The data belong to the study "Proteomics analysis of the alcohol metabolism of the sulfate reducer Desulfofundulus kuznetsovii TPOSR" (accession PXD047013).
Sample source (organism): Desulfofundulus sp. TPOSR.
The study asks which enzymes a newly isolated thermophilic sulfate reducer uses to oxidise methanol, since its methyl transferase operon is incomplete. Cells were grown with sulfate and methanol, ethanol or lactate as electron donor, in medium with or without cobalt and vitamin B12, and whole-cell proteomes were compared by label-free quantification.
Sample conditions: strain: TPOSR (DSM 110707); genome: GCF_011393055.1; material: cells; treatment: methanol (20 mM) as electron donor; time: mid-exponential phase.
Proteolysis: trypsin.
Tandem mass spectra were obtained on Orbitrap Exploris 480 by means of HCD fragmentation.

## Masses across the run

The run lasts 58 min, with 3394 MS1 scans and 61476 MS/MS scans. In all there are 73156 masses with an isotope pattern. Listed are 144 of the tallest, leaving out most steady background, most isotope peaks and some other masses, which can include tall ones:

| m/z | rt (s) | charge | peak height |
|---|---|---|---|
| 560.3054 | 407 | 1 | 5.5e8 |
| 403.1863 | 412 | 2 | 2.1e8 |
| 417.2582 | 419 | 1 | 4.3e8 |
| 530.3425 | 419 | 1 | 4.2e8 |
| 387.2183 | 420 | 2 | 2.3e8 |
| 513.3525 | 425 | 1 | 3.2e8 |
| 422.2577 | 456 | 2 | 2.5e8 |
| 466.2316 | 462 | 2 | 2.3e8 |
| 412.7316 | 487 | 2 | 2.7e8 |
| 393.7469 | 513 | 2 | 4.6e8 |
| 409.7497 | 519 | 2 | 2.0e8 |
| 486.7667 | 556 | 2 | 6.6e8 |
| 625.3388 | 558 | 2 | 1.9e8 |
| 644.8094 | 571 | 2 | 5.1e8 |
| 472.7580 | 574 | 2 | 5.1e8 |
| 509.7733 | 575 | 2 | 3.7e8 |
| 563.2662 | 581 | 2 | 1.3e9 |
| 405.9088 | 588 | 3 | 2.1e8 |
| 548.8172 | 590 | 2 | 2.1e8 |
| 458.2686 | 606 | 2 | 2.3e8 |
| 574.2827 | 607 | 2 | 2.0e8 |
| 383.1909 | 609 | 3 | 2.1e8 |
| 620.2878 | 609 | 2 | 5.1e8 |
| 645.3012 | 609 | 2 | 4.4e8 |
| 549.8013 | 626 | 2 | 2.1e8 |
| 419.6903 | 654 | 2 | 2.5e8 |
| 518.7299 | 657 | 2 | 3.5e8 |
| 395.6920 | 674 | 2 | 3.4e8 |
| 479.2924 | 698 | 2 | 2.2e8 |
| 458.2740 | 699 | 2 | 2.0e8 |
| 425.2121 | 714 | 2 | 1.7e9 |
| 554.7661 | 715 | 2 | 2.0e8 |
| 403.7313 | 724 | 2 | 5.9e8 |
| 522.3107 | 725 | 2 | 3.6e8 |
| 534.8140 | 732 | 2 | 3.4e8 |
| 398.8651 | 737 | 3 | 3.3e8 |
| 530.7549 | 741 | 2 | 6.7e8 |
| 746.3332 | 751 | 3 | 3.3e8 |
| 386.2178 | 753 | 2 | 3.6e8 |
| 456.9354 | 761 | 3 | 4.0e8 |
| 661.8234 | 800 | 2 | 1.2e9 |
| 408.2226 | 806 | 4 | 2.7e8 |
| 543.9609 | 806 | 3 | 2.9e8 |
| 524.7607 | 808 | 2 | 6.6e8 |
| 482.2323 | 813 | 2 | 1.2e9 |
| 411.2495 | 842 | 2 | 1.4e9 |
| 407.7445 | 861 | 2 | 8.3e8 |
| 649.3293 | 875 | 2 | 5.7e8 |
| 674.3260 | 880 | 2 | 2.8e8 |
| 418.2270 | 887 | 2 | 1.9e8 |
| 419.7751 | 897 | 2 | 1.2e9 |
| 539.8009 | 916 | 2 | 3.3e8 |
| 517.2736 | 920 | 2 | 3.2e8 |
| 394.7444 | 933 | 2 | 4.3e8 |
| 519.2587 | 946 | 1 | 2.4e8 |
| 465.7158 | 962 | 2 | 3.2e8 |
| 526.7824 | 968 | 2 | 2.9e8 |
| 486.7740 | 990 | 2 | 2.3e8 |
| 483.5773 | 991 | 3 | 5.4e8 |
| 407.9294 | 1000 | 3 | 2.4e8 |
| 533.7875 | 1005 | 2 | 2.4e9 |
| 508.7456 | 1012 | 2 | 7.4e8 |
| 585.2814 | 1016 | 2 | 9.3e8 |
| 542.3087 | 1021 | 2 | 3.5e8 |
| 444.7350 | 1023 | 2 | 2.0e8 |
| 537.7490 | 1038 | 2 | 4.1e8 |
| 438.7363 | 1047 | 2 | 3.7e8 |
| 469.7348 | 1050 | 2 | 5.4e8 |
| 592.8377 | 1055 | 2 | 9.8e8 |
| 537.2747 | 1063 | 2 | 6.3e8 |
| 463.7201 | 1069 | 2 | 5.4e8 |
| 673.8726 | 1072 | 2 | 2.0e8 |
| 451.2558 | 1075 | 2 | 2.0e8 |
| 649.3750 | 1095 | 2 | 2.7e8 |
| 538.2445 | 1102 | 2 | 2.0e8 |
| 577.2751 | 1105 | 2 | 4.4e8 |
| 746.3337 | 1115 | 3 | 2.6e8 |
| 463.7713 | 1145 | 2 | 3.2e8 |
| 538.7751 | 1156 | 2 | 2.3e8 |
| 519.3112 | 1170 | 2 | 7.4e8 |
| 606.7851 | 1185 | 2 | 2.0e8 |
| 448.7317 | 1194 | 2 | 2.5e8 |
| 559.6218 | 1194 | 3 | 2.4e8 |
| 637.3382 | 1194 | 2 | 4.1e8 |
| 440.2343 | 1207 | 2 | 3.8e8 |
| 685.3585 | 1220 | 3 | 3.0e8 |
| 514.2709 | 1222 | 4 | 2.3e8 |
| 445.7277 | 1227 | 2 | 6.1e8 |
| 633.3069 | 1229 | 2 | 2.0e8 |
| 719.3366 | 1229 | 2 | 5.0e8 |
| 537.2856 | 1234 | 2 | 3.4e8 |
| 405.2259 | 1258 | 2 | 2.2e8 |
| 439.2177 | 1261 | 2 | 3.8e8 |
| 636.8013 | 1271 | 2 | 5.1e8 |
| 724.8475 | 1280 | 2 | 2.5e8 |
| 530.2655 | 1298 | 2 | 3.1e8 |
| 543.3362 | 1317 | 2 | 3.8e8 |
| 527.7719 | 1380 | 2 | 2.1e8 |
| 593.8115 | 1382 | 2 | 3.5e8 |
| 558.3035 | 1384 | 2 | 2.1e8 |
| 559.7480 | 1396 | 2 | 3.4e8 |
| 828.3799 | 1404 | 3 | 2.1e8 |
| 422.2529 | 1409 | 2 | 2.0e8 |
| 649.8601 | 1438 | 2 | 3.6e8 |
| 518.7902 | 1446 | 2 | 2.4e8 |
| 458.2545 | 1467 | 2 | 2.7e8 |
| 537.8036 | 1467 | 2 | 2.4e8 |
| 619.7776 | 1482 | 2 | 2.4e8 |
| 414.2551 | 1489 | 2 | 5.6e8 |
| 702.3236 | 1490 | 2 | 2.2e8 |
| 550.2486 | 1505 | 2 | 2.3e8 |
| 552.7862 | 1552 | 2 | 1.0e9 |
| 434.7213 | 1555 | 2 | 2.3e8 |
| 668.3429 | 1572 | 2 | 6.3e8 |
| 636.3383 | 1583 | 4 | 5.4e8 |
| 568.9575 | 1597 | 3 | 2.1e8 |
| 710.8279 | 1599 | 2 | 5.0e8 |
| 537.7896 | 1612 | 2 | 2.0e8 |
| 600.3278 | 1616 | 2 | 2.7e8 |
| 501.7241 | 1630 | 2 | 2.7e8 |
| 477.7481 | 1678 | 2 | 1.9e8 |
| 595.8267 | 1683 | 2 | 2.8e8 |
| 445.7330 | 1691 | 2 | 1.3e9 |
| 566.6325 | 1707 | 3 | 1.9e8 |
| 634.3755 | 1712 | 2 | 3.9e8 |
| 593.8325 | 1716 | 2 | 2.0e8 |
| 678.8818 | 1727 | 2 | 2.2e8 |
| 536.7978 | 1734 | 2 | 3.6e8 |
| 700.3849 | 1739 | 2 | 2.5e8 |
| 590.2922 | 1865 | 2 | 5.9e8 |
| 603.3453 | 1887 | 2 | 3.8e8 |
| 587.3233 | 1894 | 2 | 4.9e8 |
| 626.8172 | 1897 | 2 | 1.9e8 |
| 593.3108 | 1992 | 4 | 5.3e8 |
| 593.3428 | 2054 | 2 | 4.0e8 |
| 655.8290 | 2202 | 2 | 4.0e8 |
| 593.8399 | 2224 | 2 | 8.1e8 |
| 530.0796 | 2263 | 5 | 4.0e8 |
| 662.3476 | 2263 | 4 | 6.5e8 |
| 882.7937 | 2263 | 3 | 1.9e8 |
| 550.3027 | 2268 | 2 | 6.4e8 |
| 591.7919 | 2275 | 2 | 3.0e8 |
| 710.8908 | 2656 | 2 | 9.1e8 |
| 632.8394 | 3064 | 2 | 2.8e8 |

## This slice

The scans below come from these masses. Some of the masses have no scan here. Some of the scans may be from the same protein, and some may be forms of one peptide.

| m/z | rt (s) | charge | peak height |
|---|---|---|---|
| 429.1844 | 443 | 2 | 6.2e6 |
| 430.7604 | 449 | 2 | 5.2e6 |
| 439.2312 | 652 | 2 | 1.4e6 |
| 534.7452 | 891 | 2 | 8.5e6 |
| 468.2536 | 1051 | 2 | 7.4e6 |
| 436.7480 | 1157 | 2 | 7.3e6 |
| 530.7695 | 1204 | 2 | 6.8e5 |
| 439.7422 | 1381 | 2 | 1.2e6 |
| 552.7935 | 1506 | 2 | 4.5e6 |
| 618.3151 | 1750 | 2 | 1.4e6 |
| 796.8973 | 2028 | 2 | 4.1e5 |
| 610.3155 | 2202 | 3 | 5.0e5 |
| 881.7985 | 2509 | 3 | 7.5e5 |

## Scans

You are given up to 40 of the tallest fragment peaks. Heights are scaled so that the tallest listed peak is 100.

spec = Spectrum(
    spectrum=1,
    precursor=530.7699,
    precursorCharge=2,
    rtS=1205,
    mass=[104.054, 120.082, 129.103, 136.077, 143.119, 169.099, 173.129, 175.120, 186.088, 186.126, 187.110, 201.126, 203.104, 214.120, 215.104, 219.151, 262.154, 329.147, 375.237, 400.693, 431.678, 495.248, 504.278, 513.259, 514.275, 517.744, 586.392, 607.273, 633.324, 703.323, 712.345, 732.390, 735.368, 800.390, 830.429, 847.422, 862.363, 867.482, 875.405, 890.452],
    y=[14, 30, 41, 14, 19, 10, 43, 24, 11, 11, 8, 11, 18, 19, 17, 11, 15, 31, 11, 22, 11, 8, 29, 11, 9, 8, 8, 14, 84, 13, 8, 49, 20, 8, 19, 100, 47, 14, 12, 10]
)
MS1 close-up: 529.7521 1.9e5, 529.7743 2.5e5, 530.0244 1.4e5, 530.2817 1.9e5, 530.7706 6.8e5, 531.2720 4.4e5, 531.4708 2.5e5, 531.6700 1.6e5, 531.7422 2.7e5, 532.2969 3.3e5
Peptide call: GGVDVEELSR (near certain, 99%)
Source protein: Citryl-CoA synthetase large subunit (SAMN02745219_00433, A0A1M6BKV7, Desulfofundulus thermosubterraneus)
Fragment matches: 847.422 (y7); 633.324 (y5); 732.390 (y6); 173.129 (int(LS-28)); 329.147 (b4); 504.278 (y4); 175.120 (y1); 214.120 (b3); 215.104 (int(VD)); 262.154 (y2); 375.237 (y3); 201.126 (int(LS)); 186.126 (a3); 187.110 (int(VD-28))

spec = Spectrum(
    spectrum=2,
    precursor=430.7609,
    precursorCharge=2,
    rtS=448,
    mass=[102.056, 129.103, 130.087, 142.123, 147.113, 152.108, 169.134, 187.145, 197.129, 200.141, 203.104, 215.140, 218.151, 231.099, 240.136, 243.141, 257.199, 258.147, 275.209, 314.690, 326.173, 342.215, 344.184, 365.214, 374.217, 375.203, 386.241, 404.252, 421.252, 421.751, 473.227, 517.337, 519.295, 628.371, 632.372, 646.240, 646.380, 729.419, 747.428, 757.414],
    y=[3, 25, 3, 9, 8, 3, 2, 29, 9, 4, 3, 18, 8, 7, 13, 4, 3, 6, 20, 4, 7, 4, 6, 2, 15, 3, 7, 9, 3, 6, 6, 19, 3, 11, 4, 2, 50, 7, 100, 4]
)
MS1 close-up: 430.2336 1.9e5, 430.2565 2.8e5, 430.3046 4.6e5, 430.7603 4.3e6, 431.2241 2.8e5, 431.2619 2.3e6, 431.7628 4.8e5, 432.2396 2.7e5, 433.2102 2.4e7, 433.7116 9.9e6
Peptide call: LTELEKK (near certain, 99%)
Source protein: Citryl-CoA synthetase large subunit (SAMN02745219_00433, A0A1M6BKV7, Desulfofundulus thermosubterraneus)
Fragment matches: 747.428 (y6); 646.380 (y5); 187.145 (a2); 129.103 (y1-18); 275.209 (y2); 517.337 (y4); 215.140 (b2); 374.217 (y6^2); 240.136 (int(EK-18)); 628.371 (y5-18); 404.252 (y3); 197.129 (b2-18); 147.113 (y1); 326.173 (b3-18); 231.099 (int(TE)); 386.241 (y3-18); 729.419 (y6-18); 344.184 (b3); 258.147 (int(EK)); 473.227 (int(TELE)); 421.751 (p-18^2); 314.690 (y5-18^2); 130.087 (y1-17); 102.056 (E immonium); 203.104 (int(TE-28)); 257.199 (y2-18); 365.214 (y6-18^2)

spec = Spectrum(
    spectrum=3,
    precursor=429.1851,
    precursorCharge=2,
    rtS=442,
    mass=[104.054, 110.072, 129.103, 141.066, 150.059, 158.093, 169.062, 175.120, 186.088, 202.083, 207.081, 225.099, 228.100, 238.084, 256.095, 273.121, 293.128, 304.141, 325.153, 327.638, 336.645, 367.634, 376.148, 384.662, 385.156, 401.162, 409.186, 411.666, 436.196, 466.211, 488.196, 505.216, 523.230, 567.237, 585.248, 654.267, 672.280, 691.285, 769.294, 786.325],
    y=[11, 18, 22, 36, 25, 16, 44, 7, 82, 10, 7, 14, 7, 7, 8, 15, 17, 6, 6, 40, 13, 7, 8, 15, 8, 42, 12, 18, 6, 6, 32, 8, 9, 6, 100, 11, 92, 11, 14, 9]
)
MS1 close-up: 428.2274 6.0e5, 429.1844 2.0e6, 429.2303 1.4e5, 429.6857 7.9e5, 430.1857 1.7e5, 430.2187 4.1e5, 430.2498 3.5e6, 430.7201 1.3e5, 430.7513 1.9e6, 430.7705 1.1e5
Peptide call: ANSPSHGGM (near certain, 99%)
Source protein: Predicted Fe-Mo cluster-binding protein, NifX family (SAMN02745219_02244, A0A1M6I8A3, Desulfofundulus thermosubterraneus)
Fragment matches: 585.248 (y6); 672.280 (y7); 186.088 (b2); 169.062 (b2-17); 401.162 (y4); 327.638 (y7-18^2); 488.196 (y5); 150.059 (y1); 110.072 (H immonium); 293.128 (y6^2); 158.093 (a2); 273.121 (b3); 384.662 (y8-18^2); 225.099 (int(SH)); 769.294 (y8-17); 336.645 (y7^2); 409.186 (int(SPSH)); 104.054 (M immonium); 691.285 (b8-17); 654.267 (y7-18); 202.083 (int(NS)); 786.325 (y8); 385.156 (y8-17^2); 256.095 (b3-17); 207.081 (y2); 567.237 (y6-18); 436.196 (int(PSHGG))

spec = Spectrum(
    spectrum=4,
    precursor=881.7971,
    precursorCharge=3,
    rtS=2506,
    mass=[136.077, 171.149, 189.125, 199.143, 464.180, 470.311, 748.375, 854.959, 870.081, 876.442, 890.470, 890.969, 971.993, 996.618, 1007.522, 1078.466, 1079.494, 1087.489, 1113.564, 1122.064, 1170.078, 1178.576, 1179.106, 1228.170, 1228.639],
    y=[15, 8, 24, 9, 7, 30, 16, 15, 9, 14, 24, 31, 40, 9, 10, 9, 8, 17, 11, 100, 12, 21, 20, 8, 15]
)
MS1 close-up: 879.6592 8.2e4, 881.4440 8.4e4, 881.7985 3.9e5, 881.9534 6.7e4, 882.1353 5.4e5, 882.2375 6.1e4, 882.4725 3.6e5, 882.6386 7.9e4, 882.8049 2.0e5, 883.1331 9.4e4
Peptide call: GQTIIEKILSSHSGQEAYANDIVVA (very likely, 90%)
Source protein: 3-isopropylmalate dehydratase large subunit (leuC, A0A1M6ISZ5, Desulfofundulus thermosubterraneus)
Fragment matches: 1122.064 (b21^2); 971.993 (b18^2); 890.969 (b17^2 isotope); 189.125 (y2); 890.470 (b17^2); 1178.576 (b22^2); 1179.106 (y22^2); 136.077 (Y immonium); 854.959 (b16^2); 1170.078 (b22-17^2); 1113.564 (y21-18^2); 1007.522 (b19^2); 996.618 (b9); 464.180 (int(YAND))

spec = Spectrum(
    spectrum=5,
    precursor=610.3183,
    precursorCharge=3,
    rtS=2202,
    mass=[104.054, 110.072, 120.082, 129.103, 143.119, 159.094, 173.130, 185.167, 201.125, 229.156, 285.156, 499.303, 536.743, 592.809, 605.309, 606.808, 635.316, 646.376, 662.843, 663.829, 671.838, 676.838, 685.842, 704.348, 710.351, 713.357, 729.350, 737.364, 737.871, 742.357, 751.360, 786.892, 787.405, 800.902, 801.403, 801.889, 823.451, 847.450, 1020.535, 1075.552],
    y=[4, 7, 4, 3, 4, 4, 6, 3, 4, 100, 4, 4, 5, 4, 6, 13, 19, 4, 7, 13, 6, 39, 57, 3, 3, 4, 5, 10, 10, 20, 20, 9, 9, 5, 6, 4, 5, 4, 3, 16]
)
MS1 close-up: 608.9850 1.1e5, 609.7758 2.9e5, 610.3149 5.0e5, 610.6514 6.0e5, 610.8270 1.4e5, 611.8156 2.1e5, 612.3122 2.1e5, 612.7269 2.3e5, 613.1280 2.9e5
Peptide call: RYGLDLELDHGTMVPL (very likely, 90%)
Source protein: Uncharacterized protein, PH0010 family/AmmeMemoRadiSam system protein A/AmmeMemoRadiSam system protein B (SAMN02745219_01822, A0A1M6GT29, Desulfofundulus thermosubterraneus)
Fragment matches: 229.156 (y2); 685.842 (b12^2); 676.838 (b12-18^2); 751.360 (b13^2); 742.357 (b13-18^2); 635.316 (b11^2); 1075.552 (b9); 606.808 (b10^2); 110.072 (H immonium); 801.403 (b14^2 isotope); 605.309 (b5); 800.902 (b14^2); 104.054 (M immonium)

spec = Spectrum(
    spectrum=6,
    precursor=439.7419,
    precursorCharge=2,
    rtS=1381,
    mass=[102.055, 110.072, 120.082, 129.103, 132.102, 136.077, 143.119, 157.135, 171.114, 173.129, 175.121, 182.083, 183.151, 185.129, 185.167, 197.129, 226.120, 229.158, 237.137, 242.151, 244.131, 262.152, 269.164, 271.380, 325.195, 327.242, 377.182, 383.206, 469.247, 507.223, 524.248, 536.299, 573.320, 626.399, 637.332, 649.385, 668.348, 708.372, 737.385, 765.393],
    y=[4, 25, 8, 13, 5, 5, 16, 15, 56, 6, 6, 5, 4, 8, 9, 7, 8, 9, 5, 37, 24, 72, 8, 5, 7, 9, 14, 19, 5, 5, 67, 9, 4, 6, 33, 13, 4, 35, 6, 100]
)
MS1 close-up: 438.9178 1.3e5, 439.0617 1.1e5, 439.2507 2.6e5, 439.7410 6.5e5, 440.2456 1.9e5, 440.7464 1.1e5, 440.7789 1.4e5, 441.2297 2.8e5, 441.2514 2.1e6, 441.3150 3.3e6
Peptide call: LGAIFDSR (near certain, 99%)
Source protein: siroheme decarboxylase (GFC01_01750, A0A6N7IM09, Desulfofundulus thermobenzoicus)
Fragment matches: 765.393 (y7); 262.152 (y2); 524.248 (y4); 171.114 (b2); 242.151 (b3); 708.372 (y6); 637.332 (y5); 143.119 (a2); 157.135 (int(AI-28)); 377.182 (y3); 185.129 (int(AI)); 120.082 (F immonium); 175.121 (y1); 507.223 (y4-17)

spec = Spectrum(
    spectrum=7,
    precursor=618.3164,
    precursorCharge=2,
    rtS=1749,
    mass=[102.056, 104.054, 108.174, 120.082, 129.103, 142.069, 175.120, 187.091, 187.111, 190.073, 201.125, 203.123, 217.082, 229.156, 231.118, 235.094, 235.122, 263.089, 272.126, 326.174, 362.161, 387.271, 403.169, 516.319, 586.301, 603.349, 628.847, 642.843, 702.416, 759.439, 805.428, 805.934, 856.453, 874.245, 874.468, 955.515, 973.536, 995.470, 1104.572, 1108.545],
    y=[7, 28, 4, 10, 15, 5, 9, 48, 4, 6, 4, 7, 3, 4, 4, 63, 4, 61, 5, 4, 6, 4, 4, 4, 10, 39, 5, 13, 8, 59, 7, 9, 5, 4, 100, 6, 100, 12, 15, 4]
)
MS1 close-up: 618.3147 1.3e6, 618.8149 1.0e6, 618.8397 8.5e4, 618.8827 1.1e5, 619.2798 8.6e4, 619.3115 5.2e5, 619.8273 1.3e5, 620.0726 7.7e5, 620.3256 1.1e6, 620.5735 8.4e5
Peptide call: MMVDGVSEVLR (near certain, 99%)
Source protein: CheW protein (SAMN02745219_02755, A0A1M6K151, Desulfofundulus thermosubterraneus)
Fragment matches: 874.468 (y8); 973.536 (y9); 235.094 (a2); 263.089 (b2); 759.439 (y7); 603.349 (y5); 104.054 (M immonium); 1104.572 (y10); 175.120 (y1); 702.416 (y6); 203.123 (int(MV-28)); 102.056 (E immonium); 362.161 (b3); 272.126 (int(VDG)); 856.453 (y8-18); 187.111 (int(VS)); 516.319 (y4); 387.271 (y3); 231.118 (int(MV)); 403.169 (int(MVDG)); 217.082 (int(SE))

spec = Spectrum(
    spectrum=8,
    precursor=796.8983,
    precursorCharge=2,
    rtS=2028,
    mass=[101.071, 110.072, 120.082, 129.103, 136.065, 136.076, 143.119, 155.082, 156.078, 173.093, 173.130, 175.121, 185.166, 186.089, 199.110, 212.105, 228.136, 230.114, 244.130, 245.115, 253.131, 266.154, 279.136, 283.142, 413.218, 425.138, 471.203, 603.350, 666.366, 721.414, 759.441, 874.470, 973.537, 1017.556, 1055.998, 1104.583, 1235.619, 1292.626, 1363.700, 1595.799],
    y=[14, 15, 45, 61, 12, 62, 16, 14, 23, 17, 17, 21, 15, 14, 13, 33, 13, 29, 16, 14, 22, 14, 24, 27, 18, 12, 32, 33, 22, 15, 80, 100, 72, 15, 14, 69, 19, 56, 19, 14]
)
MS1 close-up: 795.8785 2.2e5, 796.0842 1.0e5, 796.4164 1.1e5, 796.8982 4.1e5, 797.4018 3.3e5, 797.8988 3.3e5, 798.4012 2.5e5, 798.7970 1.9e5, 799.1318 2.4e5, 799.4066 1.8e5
Against scan 7, the neutral mass is about 357.16 Da heavier. Recurring here: scan 7's y1, y5, y7, y8, y9 and y10.
Peptide call: GATAGMMVDGVSEVLR (near certain, 99%)
Source protein: CheW protein (SAMN02745219_02755, A0A1M6K151, Desulfofundulus thermosubterraneus)
Fragment matches: 874.470 (y8); 759.441 (y7); 973.537 (y9); 1104.583 (y10); 603.350 (y5); 212.105 (b3-18); 471.203 (b6-18); 230.114 (b3); 283.142 (b4-18); 175.121 (y1); 1235.619 (y11); 173.093 (int(AT)); 244.130 (int(ATA)); 155.082 (int(AT-18)); 101.071 (a2)

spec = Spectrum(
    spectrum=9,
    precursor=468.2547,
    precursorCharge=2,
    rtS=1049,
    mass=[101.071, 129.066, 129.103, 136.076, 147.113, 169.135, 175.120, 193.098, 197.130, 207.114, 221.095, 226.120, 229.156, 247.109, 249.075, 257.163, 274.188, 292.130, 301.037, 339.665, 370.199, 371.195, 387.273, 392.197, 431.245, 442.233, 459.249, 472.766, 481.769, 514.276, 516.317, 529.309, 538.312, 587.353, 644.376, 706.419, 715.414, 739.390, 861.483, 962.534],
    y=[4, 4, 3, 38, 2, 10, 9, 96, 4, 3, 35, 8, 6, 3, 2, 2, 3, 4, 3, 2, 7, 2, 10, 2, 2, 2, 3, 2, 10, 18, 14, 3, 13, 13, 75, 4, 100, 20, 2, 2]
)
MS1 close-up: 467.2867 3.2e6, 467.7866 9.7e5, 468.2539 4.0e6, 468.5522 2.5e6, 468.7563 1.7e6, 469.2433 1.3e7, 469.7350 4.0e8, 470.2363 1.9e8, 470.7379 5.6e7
Peptide call: GYAGAELVR (near certain, 99%)
Source protein: N-acetyl-gamma-glutamyl-phosphate reductase (argC, A0A6N7IMA4, Desulfofundulus thermobenzoicus)
Fragment matches: 715.414 (y7); 193.098 (a2); 644.376 (y6); 136.076 (Y immonium); 221.095 (b2); 516.317 (y4); 587.353 (y5); 387.273 (y3); 175.120 (y1); 292.130 (b3); 129.066 (int(AG)); 101.071 (int(AG-28)); 274.188 (y2); 459.249 (p-18^2); 257.163 (y2-17); 371.195 (int(GAEL))

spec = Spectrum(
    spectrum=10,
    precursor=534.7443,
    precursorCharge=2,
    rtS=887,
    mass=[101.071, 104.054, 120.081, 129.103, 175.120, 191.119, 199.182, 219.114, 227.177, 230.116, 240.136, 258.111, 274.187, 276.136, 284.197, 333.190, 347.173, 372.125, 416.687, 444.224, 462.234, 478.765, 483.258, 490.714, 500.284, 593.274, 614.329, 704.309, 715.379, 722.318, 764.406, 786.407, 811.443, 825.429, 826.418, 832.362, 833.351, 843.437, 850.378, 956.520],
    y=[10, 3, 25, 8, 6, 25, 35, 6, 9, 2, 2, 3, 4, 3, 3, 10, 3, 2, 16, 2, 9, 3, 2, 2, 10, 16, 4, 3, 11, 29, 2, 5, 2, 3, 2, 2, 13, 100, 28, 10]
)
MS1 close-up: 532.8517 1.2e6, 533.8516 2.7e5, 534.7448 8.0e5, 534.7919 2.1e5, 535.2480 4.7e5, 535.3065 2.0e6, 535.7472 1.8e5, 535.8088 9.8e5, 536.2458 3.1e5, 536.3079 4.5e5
Peptide call: AFQEMEGTR (near certain, 99%)
Source protein: 3-isopropylmalate dehydratase large subunit (leuC, A0A1M6ISZ5, Desulfofundulus thermosubterraneus)
Fragment matches: 722.318 (y6); 850.378 (y7); 191.119 (a2); 120.081 (F immonium); 593.274 (y5); 416.687 (y7-18^2); 833.351 (y7-17); 101.071 (Q immonium); 333.190 (y3); 462.234 (y4); 219.114 (b2); 175.120 (y1); 276.136 (int(FQ)); 104.054 (M immonium); 704.309 (y6-18); 347.173 (b3); 258.111 (int(QE)); 832.362 (y7-18); 490.714 (y8-17^2); 444.224 (y4-18); 230.116 (int(QE-28))

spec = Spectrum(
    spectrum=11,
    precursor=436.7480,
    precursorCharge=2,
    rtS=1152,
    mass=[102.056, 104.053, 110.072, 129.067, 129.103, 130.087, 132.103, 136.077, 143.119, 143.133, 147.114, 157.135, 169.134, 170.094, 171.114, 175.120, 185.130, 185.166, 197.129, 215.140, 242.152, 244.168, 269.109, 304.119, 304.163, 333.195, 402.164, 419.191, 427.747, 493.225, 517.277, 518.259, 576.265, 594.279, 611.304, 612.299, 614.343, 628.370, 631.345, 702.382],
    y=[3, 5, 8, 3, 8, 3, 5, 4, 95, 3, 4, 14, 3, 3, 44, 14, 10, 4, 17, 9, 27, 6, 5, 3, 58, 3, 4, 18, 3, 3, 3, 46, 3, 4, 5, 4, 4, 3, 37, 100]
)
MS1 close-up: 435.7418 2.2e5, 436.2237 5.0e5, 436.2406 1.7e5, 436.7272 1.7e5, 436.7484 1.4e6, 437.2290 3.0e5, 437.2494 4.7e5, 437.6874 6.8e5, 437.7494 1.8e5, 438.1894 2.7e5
Peptide call: GIALVDER (near certain, 99%)
Source protein: CheW protein (SAMN02745219_02755, A0A1M6K151, Desulfofundulus thermosubterraneus)
Fragment matches: 702.382 (y6); 143.119 (a2); 304.163 (y2); 518.259 (y4); 171.114 (b2); 631.345 (y5); 242.152 (b3); 419.191 (y3); 157.135 (int(IA-28)); 175.120 (y1); 185.130 (int(IA)); 402.164 (y3-17); 102.056 (E immonium)

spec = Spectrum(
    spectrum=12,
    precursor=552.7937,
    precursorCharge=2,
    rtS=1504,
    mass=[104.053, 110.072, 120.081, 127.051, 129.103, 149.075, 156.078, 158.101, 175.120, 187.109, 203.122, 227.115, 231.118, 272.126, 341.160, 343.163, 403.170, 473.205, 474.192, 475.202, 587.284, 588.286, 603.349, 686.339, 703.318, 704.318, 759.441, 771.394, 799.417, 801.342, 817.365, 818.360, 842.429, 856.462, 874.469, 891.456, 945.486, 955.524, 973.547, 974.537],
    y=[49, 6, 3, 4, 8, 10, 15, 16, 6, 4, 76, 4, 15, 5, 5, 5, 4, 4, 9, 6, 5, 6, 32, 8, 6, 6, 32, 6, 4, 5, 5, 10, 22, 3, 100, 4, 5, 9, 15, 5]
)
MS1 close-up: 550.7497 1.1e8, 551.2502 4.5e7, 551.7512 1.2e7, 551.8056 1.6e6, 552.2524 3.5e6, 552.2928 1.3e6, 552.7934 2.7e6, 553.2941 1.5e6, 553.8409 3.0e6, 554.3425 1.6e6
Against scan 7, this peptide measures about 131.05 Da lighter. Recurring here: that scan's y1, y5, y7, y8 and y9. Moved by the same mass: that scan's b3 to 231.118 (b2 here).
Peptide call: MVDGVSEVLR (near certain, 99%)
Source protein: CheW protein (SAMN02745219_02755, A0A1M6K151, Desulfofundulus thermosubterraneus)
Fragment matches: 874.469 (y8); 203.122 (a2); 104.053 (M immonium); 759.441 (y7); 603.349 (y5); 973.547 (y9); 231.118 (b2); 955.524 (y9-18); 175.120 (y1); 272.126 (int(VDG)); 403.170 (b4); 187.109 (int(VS)); 856.462 (y8-18)

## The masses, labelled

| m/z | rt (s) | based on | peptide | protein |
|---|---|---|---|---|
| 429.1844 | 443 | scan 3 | ANSPSHGGM | Predicted Fe-Mo cluster-binding protein, NifX family (A0A1M6I8A3) |
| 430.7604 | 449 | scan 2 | LTELEKK | Citryl-CoA synthetase large subunit (A0A1M6BKV7) |
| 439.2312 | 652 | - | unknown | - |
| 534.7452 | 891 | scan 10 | AFQEMEGTR | leuC |
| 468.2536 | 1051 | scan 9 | GYAGAELVR | argC |
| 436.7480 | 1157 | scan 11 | GIALVDER | CheW protein (A0A1M6K151) |
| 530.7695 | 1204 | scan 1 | GGVDVEELSR | Citryl-CoA synthetase large subunit (A0A1M6BKV7) |
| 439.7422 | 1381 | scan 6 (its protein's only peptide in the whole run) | LGAIFDSR | siroheme decarboxylase (A0A6N7IM09) (rests on one peptide) |
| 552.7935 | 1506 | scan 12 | MVDGVSEVLR | CheW protein (A0A1M6K151) |
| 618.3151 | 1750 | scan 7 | MMVDGVSEVLR | CheW protein (A0A1M6K151) |
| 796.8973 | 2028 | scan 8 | GATAGMMVDGVSEVLR | CheW protein (A0A1M6K151) |
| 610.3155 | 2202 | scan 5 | RYGLDLELDHGTMVPL | Uncharacterized protein, PH0010 family/AmmeMemoRadiSam system protein A/AmmeMemoRadiSam system protein B (A0A1M6GT29) |
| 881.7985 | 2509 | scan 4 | GQTIIEKILSSHSGQEAYANDIVVA | leuC |

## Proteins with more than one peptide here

- Scans 1 and 2: 2 peptides of Citryl-CoA synthetase large subunit (SAMN02745219_00433, A0A1M6BKV7, Desulfofundulus thermosubterraneus). These scans cover residues 122-131 and 237-243 of its 408 residues.
- Scans 4 and 10: 2 peptides of 3-isopropylmalate dehydratase large subunit (leuC, A0A1M6ISZ5, Desulfofundulus thermosubterraneus). These scans cover residues 2-26 and 44-52 of its 418 residues.
- Scans 7, 8, 11 and 12: 4 peptides of CheW protein (SAMN02745219_02755, A0A1M6K151, Desulfofundulus thermosubterraneus). These scans cover residues 87-102 and 125-132 of its 164 residues.